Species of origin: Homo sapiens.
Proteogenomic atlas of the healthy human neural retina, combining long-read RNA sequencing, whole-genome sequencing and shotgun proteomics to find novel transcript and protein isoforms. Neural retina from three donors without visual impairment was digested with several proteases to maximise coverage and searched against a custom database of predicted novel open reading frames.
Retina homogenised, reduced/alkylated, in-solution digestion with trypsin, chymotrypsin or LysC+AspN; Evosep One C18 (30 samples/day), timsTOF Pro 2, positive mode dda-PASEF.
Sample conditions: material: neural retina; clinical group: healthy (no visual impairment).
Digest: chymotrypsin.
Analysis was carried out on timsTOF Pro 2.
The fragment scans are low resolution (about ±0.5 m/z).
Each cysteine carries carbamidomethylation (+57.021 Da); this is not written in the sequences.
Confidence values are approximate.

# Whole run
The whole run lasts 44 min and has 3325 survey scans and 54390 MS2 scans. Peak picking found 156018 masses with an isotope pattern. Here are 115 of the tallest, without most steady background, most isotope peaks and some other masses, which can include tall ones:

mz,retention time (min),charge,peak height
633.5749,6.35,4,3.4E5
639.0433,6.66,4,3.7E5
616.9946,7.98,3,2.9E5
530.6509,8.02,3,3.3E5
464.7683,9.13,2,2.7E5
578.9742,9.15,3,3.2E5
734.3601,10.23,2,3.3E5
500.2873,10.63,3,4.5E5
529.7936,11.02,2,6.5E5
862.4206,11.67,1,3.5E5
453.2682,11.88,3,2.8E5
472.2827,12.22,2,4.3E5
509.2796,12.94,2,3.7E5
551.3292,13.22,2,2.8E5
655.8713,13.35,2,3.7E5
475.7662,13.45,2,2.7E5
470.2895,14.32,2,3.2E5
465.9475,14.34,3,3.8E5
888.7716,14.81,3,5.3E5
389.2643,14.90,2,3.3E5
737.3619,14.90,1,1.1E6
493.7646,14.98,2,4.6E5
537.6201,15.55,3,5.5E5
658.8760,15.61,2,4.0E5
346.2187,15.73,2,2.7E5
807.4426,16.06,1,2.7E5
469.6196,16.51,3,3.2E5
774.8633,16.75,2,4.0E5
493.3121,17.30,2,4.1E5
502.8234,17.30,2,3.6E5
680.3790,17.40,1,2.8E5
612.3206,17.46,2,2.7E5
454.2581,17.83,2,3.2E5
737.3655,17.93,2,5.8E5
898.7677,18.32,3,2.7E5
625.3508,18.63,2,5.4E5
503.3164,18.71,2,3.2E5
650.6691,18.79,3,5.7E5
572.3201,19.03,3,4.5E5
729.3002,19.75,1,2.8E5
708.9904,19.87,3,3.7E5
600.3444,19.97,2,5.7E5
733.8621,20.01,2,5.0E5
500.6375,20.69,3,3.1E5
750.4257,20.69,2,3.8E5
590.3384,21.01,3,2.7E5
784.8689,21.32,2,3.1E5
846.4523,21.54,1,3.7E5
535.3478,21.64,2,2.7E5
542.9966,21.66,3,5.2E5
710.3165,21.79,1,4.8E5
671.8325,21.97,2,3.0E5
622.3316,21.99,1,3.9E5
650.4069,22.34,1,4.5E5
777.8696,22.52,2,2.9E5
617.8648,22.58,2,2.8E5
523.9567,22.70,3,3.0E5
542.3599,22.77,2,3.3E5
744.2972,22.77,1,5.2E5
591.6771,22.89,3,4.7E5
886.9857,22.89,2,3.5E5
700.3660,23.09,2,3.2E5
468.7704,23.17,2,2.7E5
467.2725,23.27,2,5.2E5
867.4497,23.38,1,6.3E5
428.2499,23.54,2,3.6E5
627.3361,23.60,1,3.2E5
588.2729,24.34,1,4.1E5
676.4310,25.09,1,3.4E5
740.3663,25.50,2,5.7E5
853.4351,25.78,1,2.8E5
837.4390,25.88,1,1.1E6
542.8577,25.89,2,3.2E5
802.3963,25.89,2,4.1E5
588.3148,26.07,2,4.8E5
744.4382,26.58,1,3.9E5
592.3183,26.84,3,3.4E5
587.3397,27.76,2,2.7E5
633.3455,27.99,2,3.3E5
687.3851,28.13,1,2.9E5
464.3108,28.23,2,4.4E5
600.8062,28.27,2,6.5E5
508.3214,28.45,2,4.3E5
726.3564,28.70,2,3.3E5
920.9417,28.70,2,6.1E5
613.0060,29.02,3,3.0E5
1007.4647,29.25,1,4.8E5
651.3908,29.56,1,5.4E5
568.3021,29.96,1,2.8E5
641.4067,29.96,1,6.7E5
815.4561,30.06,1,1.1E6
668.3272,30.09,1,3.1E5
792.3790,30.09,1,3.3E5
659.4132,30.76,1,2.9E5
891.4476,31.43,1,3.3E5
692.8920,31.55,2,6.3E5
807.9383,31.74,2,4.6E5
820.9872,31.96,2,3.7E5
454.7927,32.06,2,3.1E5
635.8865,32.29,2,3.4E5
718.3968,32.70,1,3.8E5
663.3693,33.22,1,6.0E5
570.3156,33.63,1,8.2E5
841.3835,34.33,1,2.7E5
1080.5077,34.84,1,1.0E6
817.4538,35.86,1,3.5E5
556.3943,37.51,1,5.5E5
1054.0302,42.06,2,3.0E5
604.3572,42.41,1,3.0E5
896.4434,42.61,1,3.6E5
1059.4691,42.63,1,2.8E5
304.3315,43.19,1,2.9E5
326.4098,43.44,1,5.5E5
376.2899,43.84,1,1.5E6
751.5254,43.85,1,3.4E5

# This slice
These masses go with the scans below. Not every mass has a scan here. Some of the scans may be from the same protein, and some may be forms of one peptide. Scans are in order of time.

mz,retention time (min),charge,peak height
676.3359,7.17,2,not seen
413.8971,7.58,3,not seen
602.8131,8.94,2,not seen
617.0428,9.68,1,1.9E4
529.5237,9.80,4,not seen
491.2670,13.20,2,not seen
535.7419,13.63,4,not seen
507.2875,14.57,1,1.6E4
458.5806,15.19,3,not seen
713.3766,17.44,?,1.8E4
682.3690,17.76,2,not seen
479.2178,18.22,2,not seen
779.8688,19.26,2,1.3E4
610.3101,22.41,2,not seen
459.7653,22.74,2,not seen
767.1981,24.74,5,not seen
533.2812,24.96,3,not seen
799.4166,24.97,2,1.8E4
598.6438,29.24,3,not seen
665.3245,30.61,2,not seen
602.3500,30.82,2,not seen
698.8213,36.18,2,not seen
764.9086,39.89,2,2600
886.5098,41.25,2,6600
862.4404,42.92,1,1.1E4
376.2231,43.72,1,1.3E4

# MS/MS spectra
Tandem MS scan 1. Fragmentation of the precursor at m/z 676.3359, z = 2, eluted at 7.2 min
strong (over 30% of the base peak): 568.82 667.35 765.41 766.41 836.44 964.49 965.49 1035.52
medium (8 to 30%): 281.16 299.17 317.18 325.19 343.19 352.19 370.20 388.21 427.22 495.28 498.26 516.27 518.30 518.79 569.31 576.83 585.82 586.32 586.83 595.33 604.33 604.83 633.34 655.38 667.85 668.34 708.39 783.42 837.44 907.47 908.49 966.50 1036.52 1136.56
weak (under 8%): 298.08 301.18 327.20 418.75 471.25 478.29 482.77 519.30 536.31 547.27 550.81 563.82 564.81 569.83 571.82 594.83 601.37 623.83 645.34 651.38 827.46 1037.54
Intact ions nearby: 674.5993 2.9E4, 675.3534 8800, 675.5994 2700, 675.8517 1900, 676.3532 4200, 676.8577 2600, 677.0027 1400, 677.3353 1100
ID: SGATAGAAGGRGKGAY, confident
From: T-complex protein 1 subunit delta (CCT4, P50991)
Fragment matches:
ion	m/z
b4-H2O	299.17
b4	317.18
b5-H2O	370.20
b5	388.21
y9^2+	418.75
b6-H2O	427.22
y5-NH3	478.29
y11^2+	482.77
y5	495.28
b7-H2O	498.26
b7	516.27
y12^2+	518.30
y13^2+	568.82
b8-H2O	569.31
b15^2+	585.82
y14^2+	604.33
y15-H2O^2+	623.83
y6-H2O	633.34
y6	651.38
precursor-H2O^2+	667.35
y7	708.39
y8	765.41
y9	836.44
y9 13C	837.44
y10	907.47
y10 13C	908.49
y11	964.49
y11 13C	965.49
y12	1035.52
y12 13C	1036.52
y13	1136.56

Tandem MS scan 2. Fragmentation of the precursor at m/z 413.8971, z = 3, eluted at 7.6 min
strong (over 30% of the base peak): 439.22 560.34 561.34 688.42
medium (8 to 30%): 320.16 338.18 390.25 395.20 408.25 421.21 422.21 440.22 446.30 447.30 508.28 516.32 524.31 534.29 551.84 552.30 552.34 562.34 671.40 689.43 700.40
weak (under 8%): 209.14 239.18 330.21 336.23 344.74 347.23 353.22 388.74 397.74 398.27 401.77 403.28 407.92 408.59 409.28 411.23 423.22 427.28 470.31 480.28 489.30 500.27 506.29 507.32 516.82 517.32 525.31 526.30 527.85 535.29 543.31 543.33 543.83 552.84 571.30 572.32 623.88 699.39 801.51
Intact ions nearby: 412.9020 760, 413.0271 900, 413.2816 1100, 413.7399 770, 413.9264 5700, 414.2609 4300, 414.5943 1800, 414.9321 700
ID: HAELTHLKKY, fairly confident
From: Isoform 3 of Protein sidekick-1 (SDK1, Q7Z5N4-3)
Fragment matches:
ion	m/z
b2	209.14
b3-H2O	320.16
b3	338.18
y6^2+	395.20
b7^2+	401.77
precursor-H2O^3+	408.25
y3-NH3	421.21
y8^2+	516.32
b5-H2O or y4-NH3	534.29
y9^2+	551.84
b5	552.30
b6-H2O or y5-NH3	671.40
y5	688.42

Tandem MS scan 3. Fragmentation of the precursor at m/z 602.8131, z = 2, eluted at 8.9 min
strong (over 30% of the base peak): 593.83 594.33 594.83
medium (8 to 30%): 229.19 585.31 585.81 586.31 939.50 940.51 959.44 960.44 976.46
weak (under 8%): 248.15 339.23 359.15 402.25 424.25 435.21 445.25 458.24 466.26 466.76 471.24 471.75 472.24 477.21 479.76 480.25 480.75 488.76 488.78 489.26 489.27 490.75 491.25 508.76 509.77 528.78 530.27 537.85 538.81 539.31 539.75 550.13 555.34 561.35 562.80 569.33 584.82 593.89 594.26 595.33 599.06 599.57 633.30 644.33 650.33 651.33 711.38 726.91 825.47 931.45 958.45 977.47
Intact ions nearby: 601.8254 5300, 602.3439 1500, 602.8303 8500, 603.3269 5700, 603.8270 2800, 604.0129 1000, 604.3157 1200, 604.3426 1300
ID: QHNNRPTQPL, confident
From: Carbonic anhydrase 1 (CA1, P00915)
Fragment matches:
ion	m/z
y2	229.19
b2-H2O	248.15
y3-H2O	339.23
y4	458.24
a4	466.26
b4-NH3	477.21
y5	555.34
precursor-H2O^2+	593.83
b5-NH3	633.30
b5	650.33
b5 13C	651.33
y6	711.38
y7	825.47
y8	939.50
y8 13C	940.51
b8-H2O	958.45
b8-NH3	959.44
b8-NH3 13C	960.44
b8	976.46
b8 13C	977.47

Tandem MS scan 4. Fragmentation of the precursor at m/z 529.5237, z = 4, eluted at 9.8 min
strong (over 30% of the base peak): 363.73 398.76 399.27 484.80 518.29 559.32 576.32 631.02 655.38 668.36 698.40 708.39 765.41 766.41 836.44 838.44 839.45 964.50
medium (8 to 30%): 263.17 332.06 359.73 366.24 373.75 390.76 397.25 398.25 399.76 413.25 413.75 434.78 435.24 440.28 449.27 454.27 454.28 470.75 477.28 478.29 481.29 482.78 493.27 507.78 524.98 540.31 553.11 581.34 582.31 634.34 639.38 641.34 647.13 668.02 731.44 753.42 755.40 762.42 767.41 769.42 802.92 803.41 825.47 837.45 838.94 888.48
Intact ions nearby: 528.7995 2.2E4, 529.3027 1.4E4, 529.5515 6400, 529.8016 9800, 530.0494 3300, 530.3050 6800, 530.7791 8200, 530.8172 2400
Against scan 1, the neutral mass is about 763.41 Da heavier. Shared peaks include that scan's y7, y8, y9, y11, y11^2+ and y12^2+.
ID: PENVAPRSGATAGAAGGRGKGAY, fairly confident
From: T-complex protein 1 subunit delta (CCT4, P50991)
Fragment matches:
ion	m/z
b4	440.28
y5-H2O	477.28
y11^2+	482.78
b5-H2O	493.27
y12^2+	518.29
y19^3+	559.32
b12^2+	576.32
y6-NH3	634.34
y7	708.39
y8	765.41
y8 13C	766.41
y18^2+	802.92
y9	836.44
y9 13C	837.45
y19^2+	838.44
y11	964.50

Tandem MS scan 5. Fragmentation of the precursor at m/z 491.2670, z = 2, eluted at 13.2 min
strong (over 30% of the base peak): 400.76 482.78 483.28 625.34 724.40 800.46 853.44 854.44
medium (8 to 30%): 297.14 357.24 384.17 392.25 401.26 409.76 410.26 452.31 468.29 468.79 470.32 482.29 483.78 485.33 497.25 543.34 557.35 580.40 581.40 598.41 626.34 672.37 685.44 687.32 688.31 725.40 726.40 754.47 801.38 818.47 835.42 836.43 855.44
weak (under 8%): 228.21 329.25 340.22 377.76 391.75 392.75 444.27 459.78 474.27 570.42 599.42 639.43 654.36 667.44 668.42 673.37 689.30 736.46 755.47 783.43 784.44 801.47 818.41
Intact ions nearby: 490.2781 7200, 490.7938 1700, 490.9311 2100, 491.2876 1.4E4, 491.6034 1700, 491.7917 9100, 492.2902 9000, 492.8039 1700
ID: KEVKLSDY, confident
From: Peroxiredoxin-2 (PRDX2, P32119)
Fragment matches:
ion	m/z
y2	297.14
a3	329.25
b3-NH3	340.22
b3	357.24
y3	384.17
b7^2+	400.76
b4-NH3	468.29
precursor-H2O^2+	482.29
b4	485.33
y4	497.25
a5	570.42
b5-H2O	580.40
b5-NH3	581.40
b5	598.41
b5 13C	599.42
y5	625.34
y5 13C	626.34
b6-H2O	667.44
b6-NH3	668.42
b6	685.44
y6	724.40
y6 13C	725.40
b7-NH3	783.43
b7	800.46
b7 13C	801.38
y7-H2O	835.42
y7	853.44
y7 13C	854.44

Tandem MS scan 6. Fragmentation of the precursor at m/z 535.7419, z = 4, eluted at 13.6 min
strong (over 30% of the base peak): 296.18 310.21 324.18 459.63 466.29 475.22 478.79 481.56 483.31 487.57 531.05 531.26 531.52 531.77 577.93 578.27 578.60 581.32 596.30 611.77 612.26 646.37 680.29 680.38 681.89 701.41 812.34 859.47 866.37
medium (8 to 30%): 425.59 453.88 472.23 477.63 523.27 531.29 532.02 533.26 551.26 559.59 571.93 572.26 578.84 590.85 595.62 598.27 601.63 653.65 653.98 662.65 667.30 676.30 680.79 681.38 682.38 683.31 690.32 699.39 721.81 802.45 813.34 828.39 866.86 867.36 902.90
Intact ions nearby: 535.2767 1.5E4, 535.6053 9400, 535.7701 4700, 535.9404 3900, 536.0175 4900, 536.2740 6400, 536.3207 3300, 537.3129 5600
ID: HWGSTNEHGSEHTVDGVKY, confident
From: Carbonic anhydrase 1 (CA1, P00915)
Fragment matches:
ion	m/z
a2	296.18
y2	310.21
b2	324.18
y4	466.29
b8^2+	475.22
precursor-H2O^4+	531.26
b5-H2O	551.26
y5	581.32
y11^2+	596.30
b11^2+	611.77
y6	680.38
b13-H2O^2+	721.81
b7	812.34
b7 13C	813.34
b16^2+	866.37

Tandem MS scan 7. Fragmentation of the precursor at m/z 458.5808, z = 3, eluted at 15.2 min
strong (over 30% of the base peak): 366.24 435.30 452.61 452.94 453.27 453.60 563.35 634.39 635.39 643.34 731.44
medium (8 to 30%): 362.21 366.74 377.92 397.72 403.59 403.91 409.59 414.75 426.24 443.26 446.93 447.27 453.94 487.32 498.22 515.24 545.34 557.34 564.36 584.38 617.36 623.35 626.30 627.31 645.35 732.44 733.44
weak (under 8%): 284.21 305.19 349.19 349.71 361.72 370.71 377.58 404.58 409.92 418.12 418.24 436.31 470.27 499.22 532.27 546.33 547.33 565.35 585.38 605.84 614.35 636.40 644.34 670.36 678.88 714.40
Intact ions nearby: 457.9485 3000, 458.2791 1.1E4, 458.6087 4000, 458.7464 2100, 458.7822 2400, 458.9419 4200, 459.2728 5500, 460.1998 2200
ID: QDRDKPAQIRF, confident
From: T-complex protein 1 subunit delta (CCT4, P50991)
Fragment matches:
ion	m/z
y2-NH3	305.19
y6^2+	366.24
b6^2+	370.71
y3-NH3	418.24
y3	435.30
y3 13C	436.31
precursor-H2O^3+	452.94
b8^2+	470.27
b4-NH3	498.22
b4-NH3 13C	499.22
b4	515.24
y4-H2O	545.34
y4	563.35
y4 13C	564.36
y5-NH3	617.36
y10^2+	623.35
y5	634.39
y5 13C	635.39
b5	643.34
b5 13C	644.34
y6	731.44
y6 13C	732.44

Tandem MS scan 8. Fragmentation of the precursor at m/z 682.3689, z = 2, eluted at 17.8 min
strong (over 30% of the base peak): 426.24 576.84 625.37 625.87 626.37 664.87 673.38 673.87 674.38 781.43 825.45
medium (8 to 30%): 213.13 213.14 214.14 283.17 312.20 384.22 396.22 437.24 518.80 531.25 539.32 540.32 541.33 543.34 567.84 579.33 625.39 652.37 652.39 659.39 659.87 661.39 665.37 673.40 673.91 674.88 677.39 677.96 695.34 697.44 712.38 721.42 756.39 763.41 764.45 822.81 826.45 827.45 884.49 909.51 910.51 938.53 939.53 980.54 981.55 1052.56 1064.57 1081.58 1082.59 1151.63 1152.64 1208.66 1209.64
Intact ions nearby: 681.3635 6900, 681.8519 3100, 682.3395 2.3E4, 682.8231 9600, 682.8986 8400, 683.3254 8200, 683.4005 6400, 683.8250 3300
ID: NPATAKEIINVGH, confident
From: Carbonic anhydrase 1 (CA1, P00915)
Fragment matches:
ion	m/z
y2	213.13
b3	283.17
y3	312.20
b4	384.22
y4	426.24
b5-H2O	437.24
y5	539.32
y11^2+	576.84
y12^2+	625.37
y6	652.39
precursor-H2O^2+	673.38
b7-NH3	695.34
b7	712.38
y7-H2O	763.41
y7-NH3	764.45
y7	781.43
b8	825.45
b8 13C	826.45
y8	909.51
a9	910.51
b9	938.53
b9 13C	939.53
y9	980.54
b10	1052.56
y10-NH3	1064.57
y10	1081.58
b11	1151.63
y11	1152.64
b12	1208.66
b12 13C	1209.64

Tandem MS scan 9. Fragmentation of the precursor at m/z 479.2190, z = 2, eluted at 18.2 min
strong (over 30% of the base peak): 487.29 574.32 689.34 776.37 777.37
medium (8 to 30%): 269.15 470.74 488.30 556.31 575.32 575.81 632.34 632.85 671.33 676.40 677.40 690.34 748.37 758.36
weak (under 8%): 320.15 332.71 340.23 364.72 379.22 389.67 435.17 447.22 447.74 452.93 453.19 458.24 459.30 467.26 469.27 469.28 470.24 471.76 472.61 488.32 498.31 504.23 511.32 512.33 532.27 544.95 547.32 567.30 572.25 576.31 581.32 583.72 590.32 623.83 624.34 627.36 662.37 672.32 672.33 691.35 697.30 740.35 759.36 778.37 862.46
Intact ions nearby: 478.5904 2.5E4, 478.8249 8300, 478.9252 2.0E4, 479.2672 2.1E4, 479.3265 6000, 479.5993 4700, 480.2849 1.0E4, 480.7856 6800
ID: KGGPFSDSY, confident
From: Carbonic anhydrase 1 (CA1, P00915)
Fragment matches:
ion	m/z
y2	269.15
b4	340.23
y4-H2O	453.19
a5	459.30
b5-H2O	469.28
b5	487.29
b6-H2O	556.31
b6	574.32
b6 13C	575.32
b7-H2O	671.33
b7	689.34
b7 13C	690.34
y6-H2O	697.30
a8	748.37
b8-H2O	758.36
b8	776.37
b8 13C	777.37

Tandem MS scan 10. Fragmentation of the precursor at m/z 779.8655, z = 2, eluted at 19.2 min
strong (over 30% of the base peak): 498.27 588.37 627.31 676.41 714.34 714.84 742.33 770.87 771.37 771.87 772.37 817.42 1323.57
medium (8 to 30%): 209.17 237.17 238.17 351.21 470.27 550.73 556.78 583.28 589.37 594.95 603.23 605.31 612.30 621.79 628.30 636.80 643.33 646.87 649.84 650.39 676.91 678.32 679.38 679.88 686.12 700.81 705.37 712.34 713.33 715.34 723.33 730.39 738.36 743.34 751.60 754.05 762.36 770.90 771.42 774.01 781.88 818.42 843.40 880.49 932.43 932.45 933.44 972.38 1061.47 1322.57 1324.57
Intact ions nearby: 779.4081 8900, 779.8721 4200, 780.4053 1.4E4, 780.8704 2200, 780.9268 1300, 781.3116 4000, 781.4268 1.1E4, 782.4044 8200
ID: HVNFEDNDNRSVL, confident
From: Carbonic anhydrase 1 (CA1, P00915)
Fragment matches:
ion	m/z
a2	209.17
b2	237.17
b3	351.21
a4	470.27
b4	498.27
y5	588.37
y5 13C	589.37
b5	627.31
b5 13C	628.30
b12^2+ or a6	714.34
b6	742.33
b6 13C	743.34
precursor-H2O^2+	770.87
y7	817.42
y7 13C	818.42
y8	932.45
y8 13C	933.44
y9	1061.47
y11	1322.57

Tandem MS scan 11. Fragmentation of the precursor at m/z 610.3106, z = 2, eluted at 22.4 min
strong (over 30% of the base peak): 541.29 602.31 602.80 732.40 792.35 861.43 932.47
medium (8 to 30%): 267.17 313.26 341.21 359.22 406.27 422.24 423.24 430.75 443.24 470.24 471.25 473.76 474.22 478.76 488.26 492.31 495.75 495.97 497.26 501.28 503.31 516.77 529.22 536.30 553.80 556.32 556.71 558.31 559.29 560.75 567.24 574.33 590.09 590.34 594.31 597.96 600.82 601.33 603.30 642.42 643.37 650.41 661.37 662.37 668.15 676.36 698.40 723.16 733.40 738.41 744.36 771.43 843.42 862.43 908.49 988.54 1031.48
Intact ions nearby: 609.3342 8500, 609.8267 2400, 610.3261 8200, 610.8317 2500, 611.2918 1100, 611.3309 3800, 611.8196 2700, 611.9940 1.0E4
ID: SSLAEAASKADGL, confident
From: Carbonic anhydrase 1 (CA1, P00915)
Fragment matches:
ion	m/z
b4-H2O	341.21
b4	359.22
b5-H2O	470.24
b5	488.26
y5	503.31
b6-H2O	541.29
b6	559.29
y6	590.34
precursor-H2O^2+	601.33
y7-H2O	643.37
y7	661.37
y8	732.40
y8 13C	733.40
y9-H2O	843.42
y9	861.43
y9 13C	862.43
y10	932.47
b11	1031.48

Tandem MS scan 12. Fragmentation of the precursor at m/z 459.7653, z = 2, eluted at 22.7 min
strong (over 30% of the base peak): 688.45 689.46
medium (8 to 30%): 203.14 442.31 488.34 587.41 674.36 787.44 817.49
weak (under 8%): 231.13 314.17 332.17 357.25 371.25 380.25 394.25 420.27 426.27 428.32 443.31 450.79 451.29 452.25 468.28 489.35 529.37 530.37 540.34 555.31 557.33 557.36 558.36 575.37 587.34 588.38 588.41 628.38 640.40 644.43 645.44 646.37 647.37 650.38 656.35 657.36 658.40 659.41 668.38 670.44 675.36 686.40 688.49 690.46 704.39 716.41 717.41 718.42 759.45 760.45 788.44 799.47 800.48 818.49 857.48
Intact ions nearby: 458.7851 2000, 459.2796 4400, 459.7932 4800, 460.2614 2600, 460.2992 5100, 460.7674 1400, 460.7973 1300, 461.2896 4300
ID: TETVRSIL, confident
From: T-complex protein 1 subunit delta (CCT4, P50991)
Fragment matches:
ion	m/z
a2	203.14
b2	231.13
precursor-H2O^2+	450.79
y4	488.34
y4 13C	489.35
y5	587.41
y5 13C	588.38
a6	646.37
b6-H2O	656.35
y6-H2O	670.44
b6	674.36
b6 13C	675.36
y6	688.45
a7	759.45
b7	787.44
b7 13C	788.44
y7-H2O	799.47
y7	817.49
y7 13C	818.49

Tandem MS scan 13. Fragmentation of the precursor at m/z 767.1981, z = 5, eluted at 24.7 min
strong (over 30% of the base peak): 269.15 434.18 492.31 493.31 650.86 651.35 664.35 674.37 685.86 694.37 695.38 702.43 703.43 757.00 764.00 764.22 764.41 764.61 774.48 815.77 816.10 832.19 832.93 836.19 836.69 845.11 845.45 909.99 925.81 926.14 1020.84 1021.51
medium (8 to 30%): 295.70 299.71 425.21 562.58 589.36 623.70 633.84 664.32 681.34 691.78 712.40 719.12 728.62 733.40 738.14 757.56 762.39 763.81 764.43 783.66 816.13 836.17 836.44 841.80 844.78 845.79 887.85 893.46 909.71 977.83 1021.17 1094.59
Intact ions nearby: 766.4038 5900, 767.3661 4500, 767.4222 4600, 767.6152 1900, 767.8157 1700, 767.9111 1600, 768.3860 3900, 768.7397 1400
ID: SKLYPIANGNNQSPVDIKTSETKHDTSLKPISVSY, fairly confident
From: Carbonic anhydrase 1 (CA1, P00915)
Fragment matches:
ion	m/z
y2	269.15
b4	492.31
b4 13C	493.31
b5	589.36
b12^2+	650.86
b19^3+	681.34
b13^2+	694.37
b6	702.43
b6 13C	703.43
y19^3+	712.40
y13^2+	738.14
precursor-H2O^5+	764.00
y21^3+ or b15-H2O^2+	783.66
y22^3+	816.10
y23^3+	845.11
y25^3+	925.81
b19^2+	1021.51
y10	1094.59

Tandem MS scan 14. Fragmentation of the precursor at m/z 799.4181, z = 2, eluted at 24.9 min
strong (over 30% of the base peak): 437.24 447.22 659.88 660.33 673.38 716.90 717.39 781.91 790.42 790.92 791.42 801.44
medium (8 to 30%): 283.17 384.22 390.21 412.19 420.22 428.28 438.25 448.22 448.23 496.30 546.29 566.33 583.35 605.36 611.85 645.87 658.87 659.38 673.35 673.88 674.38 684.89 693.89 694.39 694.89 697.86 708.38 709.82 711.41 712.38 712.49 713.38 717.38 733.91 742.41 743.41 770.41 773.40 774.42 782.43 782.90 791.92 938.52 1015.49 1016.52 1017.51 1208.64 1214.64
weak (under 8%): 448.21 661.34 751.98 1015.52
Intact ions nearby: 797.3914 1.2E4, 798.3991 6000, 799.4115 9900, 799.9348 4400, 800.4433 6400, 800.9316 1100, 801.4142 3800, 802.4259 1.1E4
Against scan 8, the neutral mass is about 234.10 Da heavier. The peaks in common include that scan's b3, b4, b7, b9 and b12. Shifted by that mass: scan 8's y2 to 447.22 (y4 here), y3 to 546.29 (y5 here), y4 to 660.33 (y6 here), y5 to 773.40 (y7 here), y7 to 1015.49 (y9 here).
ID: NPATAKEIINVGHSF, confident
From: Carbonic anhydrase 1 (CA1, P00915)
Fragment matches:
ion	m/z
b3	283.17
b4	384.22
y3	390.21
b5-H2O	437.24
y4	447.22
y4 13C	448.21
y5	546.29
b6-NH3	566.33
b6	583.35
y6	660.33
y6 13C	661.34
b13^2+	673.38
y13^2+	693.89
b7-H2O	694.39
b7	712.38
b14^2+	716.90
y14^2+	742.41
y7	773.40
y7 13C	774.42
precursor-H2O^2+	790.42
b9	938.52
y9	1015.49
b12	1208.64
y11	1214.64

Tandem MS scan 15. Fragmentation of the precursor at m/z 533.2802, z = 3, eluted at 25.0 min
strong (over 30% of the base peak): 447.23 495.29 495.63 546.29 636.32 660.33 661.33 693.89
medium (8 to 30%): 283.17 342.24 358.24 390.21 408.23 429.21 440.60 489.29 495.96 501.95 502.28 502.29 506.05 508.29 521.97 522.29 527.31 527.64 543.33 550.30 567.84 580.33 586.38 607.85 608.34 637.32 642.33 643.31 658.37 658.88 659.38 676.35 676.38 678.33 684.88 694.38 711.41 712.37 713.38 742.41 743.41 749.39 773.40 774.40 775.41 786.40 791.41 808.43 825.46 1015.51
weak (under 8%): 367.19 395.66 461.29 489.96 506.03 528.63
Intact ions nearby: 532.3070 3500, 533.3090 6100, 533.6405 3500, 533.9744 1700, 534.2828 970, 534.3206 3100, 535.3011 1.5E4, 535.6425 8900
The same neutral mass as scan 14, at another charge and at about the same time. Shared peaks include that scan's y3, y4, y5, y6, y7, y9, y13^2+ and y14^2+.
ID: NPATAKEIINVGHSF, confident
From: Carbonic anhydrase 1 (CA1, P00915)
Fragment matches:
ion	m/z
b3	283.17
b4-NH3	367.19
y3	390.21
y4-H2O	429.21
y4	447.23
y14^3+	495.63
y9^2+	508.29
precursor-H2O^3+	527.64
y5	546.29
y11^2+	607.85
y6-H2O	642.33
y6-NH3	643.31
y12^2+	658.37
y6	660.33
y6 13C	661.33
y13^2+	693.89
y14^2+	742.41
y7	773.40
b8	825.46
y9	1015.51

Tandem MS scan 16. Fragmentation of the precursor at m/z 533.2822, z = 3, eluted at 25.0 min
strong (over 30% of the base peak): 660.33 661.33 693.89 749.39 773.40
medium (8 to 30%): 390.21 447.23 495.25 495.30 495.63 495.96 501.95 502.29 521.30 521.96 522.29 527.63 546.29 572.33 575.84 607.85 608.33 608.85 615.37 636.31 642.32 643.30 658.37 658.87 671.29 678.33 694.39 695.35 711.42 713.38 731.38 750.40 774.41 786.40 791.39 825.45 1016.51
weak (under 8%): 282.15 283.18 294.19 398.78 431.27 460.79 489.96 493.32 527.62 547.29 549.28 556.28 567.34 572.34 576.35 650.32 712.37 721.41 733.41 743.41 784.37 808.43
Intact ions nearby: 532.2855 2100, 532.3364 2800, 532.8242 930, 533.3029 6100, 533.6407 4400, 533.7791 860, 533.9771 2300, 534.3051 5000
The same neutral mass as scan 14, at another charge and at about the same time. The peaks in common include scan 14's y3, y4, y5, y6, y7 and y13^2+.
ID: NPATAKEIINVGHSF, confident
From: Carbonic anhydrase 1 (CA1, P00915)
Fragment matches:
ion	m/z
y3	390.21
y4	447.23
b9-H2O^2+	460.79
y14^3+	495.63
precursor-H2O^3+	527.63
y5	546.29
y5 13C	547.29
b11-H2O^2+	567.34
y10^2+	572.33
b11^2+	576.35
y11^2+	607.85
y6-H2O	642.32
y6-NH3	643.30
y12^2+	658.37
y6	660.33
y6 13C	661.33
y13^2+	693.89
y14-H2O^2+	733.41
y7	773.40
y7 13C	774.41
b8-NH3	808.43
b8	825.45

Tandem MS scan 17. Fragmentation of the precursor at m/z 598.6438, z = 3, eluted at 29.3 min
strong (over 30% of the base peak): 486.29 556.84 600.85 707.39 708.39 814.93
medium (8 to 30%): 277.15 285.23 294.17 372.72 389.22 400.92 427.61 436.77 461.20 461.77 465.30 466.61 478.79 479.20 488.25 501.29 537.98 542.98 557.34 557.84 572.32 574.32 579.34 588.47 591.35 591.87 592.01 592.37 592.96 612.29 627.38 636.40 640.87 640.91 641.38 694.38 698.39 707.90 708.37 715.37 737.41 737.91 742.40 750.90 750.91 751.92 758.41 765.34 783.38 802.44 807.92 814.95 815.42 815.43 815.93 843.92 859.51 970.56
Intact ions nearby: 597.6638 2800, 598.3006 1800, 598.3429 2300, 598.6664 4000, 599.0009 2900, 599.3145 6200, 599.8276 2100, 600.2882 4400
ID: RKLGCEVLGVSVDSQF, confident
From: Peroxiredoxin-2 (PRDX2, P32119)
Fragment matches:
ion	m/z
b2	285.23
y2	294.17
b6^2+	372.72
b8^2+	478.79
b10^2+	556.84
precursor-H2O^3+	592.96
b13^2+	707.39
b14^2+	750.91
b15^2+	814.93

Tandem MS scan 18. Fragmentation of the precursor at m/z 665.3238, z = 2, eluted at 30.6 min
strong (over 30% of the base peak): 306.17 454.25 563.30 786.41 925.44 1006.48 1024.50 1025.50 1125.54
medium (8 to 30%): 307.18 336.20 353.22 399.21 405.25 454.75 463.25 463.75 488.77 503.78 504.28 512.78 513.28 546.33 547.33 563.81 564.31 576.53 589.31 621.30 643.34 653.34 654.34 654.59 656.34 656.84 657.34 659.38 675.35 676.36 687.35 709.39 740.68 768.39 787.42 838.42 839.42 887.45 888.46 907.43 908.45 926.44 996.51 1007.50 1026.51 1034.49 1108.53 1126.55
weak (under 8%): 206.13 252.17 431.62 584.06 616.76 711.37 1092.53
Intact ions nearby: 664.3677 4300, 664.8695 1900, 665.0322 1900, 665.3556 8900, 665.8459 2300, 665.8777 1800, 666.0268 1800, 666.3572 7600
ID: THPPLYESVTW, confident
From: Carbonic anhydrase 1 (CA1, P00915)
Fragment matches:
ion	m/z
y2	306.17
b3	336.20
y3	405.25
b5	546.33
b10^2+	563.30
y5	621.30
precursor-H2O^2+	656.34
b6	709.39
b7	838.42
b7 13C	839.42
b8-H2O	907.43
b8-H2O 13C	908.45
b8	925.44
b8 13C	926.44
a9	996.51
b9-H2O	1006.48
b9-H2O 13C	1007.50
b9	1024.50
b9 13C	1025.50
b10	1125.54
b10 13C	1126.55

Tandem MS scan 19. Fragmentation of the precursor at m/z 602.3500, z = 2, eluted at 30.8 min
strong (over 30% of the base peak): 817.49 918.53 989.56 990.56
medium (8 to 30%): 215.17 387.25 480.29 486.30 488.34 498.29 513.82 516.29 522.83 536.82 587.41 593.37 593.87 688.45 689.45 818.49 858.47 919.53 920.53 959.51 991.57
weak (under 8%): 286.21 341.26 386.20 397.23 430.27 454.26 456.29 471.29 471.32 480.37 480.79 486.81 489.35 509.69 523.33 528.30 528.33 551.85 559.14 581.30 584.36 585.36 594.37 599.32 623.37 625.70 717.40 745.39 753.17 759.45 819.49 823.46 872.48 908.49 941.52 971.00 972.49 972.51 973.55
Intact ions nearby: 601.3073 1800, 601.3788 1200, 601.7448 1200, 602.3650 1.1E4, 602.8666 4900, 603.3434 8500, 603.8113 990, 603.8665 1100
Compared with scan 12, the neutral mass is about 285.17 Da heavier. The peaks in common include that scan's y4, y5, y6 and y7. Shifted by that mass: scan 12's b2 to 516.29 (b5 here), b6 to 959.51 (b9 here).
ID: TLATETVRSIL, confident
From: T-complex protein 1 subunit delta (CCT4, P50991)
Fragment matches:
ion	m/z
b2	215.17
b3	286.21
b4	387.25
y4-NH3	471.29
b9^2+	480.29
y9-H2O^2+	486.30
y4	488.34
y4 13C	489.35
b5-H2O	498.29
b5	516.29
b10^2+	536.82
y10^2+	551.85
y5	587.41
precursor-H2O^2+	593.37
b6-H2O	599.32
y6	688.45
y6 13C	689.45
y7	817.49
y7 13C	818.49
b8	872.48
y8	918.53
y8 13C	919.53
b9-H2O	941.52
b9	959.51
y9-NH3	972.51
y9	989.56
y9 13C	990.56

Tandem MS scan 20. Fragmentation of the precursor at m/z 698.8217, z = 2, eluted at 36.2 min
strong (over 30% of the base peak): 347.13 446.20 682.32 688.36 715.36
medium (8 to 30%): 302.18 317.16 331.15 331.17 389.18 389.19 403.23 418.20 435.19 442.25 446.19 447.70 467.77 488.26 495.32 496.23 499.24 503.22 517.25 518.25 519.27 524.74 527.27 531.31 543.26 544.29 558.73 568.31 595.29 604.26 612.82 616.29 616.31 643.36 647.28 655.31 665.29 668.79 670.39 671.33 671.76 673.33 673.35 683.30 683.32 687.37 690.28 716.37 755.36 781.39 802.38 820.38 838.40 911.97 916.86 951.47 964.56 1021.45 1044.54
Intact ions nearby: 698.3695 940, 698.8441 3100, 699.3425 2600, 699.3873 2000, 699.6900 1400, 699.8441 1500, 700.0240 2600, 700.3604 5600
ID: GCEVLGVSVDSQF, confident
From: Peroxiredoxin-2 (PRDX2, P32119)
Fragment matches:
ion	m/z
b3	347.13
a4	418.20
b4	446.20
y4	496.23
a5	531.31
y5	595.29
b6	616.31
y6-NH3	665.29
y6	682.32
y6 13C	683.30
b7	715.36
b7 13C	716.37
y7	781.39
b8	802.38
y8-H2O	820.38
y8	838.40
y9	951.47

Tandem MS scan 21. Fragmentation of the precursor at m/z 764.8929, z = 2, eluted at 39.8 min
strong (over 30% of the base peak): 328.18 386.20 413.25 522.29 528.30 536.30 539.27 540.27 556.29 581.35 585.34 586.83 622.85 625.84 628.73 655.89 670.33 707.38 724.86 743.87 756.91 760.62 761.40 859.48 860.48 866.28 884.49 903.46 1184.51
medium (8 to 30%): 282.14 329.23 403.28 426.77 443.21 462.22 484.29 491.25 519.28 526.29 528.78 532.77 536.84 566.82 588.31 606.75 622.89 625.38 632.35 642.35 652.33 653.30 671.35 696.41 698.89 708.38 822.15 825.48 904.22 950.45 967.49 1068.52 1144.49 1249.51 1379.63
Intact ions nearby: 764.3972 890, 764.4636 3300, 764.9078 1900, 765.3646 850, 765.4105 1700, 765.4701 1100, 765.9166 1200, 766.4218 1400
ID: AENAGLNPISTVTEL, fairly confident
From: T-complex protein 1 subunit delta (CCT4, P50991)
Fragment matches:
ion	m/z
b4	386.20
b5	443.21
b6-NH3	539.27
b6	556.29
a7	642.35
b7-H2O	652.33
b7-NH3	653.30
b7	670.33
b7 13C	671.35
y8	859.48
y8 13C	860.48
b10-NH3	950.45
b10	967.49
b11	1068.52
b14-H2O	1379.63

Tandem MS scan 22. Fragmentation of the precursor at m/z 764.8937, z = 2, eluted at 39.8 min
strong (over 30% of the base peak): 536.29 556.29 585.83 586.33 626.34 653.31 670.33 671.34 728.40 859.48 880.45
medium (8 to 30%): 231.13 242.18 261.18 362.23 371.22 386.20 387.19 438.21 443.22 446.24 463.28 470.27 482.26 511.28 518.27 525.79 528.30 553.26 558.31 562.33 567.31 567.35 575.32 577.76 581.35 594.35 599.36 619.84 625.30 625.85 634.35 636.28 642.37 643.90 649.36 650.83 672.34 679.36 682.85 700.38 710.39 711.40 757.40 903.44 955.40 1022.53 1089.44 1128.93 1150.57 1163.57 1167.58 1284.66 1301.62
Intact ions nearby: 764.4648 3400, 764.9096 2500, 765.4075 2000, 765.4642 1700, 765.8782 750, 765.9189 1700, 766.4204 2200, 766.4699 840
Same precursor as scan 21 and at about the same time. Shared peaks include scan 21's b4, b5, b6, b7 and y8.
ID: AENAGLNPISTVTEL, confident
From: T-complex protein 1 subunit delta (CCT4, P50991)
Fragment matches:
ion	m/z
y2	261.18
y3	362.23
b4	386.20
b5	443.22
a6	528.30
b6	556.29
y5	562.33
a7	642.37
y6	649.36
b7-NH3	653.31
b7	670.33
y8	859.48
b9	880.45
b12-NH3	1150.57
b12	1167.58

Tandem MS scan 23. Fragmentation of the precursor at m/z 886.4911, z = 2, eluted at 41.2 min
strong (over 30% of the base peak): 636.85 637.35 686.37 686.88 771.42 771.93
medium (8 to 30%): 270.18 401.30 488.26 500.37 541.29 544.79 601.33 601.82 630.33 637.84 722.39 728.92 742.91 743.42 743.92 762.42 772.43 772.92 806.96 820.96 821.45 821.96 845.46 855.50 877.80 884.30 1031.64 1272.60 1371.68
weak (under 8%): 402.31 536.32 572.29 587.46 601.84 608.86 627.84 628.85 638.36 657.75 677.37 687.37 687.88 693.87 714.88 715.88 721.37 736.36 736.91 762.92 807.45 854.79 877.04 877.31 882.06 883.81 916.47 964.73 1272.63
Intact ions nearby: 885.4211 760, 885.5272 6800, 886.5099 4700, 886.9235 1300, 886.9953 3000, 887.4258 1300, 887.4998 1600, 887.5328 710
ID: SSLAEAASKADGLAVIGVL, confident
From: Carbonic anhydrase 1 (CA1, P00915)
Fragment matches:
ion	m/z
b3-H2O or y3-H2O	270.18
y4	401.30
b5	488.26
y5	500.37
b6-H2O	541.29
b12^2+	544.79
b13^2+	601.33
b7	630.33
b14^2+	636.85
b15^2+	686.37
y16^2+ or b16^2+	742.91
b17^2+	771.42
b18^2+	820.96
b9	845.46
precursor-H2O^2+	877.80
b10	916.47
b11	1031.64
b14	1272.60
b15	1371.68

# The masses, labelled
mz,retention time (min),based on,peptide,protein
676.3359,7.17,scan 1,SGATAGAAGGRGKGAY,CCT4
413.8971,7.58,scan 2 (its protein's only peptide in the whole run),HAELTHLKKY,SDK1 (rests on one peptide)
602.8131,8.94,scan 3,QHNNRPTQPL,CA1
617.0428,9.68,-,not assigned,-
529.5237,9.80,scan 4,PENVAPRSGATAGAAGGRGKGAY,CCT4
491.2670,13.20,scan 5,KEVKLSDY,PRDX2
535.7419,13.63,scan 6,HWGSTNEHGSEHTVDGVKY,CA1
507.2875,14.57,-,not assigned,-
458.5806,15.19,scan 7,QDRDKPAQIRF,CCT4
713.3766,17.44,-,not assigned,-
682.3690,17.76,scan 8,NPATAKEIINVGH,CA1
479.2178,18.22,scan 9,KGGPFSDSY,CA1
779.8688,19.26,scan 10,HVNFEDNDNRSVL,CA1
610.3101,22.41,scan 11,SSLAEAASKADGL,CA1
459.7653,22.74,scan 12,TETVRSIL,CCT4
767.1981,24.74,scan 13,SKLYPIANGNNQSPVDIKTSETKHDTSLKPISVSY,CA1
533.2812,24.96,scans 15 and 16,NPATAKEIINVGHSF,CA1
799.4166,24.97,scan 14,NPATAKEIINVGHSF,CA1
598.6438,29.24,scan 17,RKLGCEVLGVSVDSQF,PRDX2
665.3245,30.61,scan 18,THPPLYESVTW,CA1
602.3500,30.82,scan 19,TLATETVRSIL,CCT4
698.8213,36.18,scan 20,GCEVLGVSVDSQF,PRDX2
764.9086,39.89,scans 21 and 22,AENAGLNPISTVTEL,CCT4
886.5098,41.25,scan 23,SSLAEAASKADGLAVIGVL,CA1
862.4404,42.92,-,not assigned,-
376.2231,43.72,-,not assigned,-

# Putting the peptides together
- Scans 1, 4, 7, 12, 19, 21 and 22: 6 peptides of T-complex protein 1 subunit delta (CCT4, P50991). These scans cover residues 2-35, 466-480 and 520-530 of its 539 residues.
- Scans 3, 6, 8, 9, 10, 11, 13, 14, 15, 16, 18 and 23: 10 peptides of Carbonic anhydrase 1 (CA1, P00915). These scans cover residues 18-89, 97-115, 130-148, 200-210 and 243-252 of its 261 residues.
- Scans 5, 17 and 20: 3 peptides of Peroxiredoxin-2 (PRDX2, P32119). These scans cover residues 26-33 and 66-81 of its 198 residues.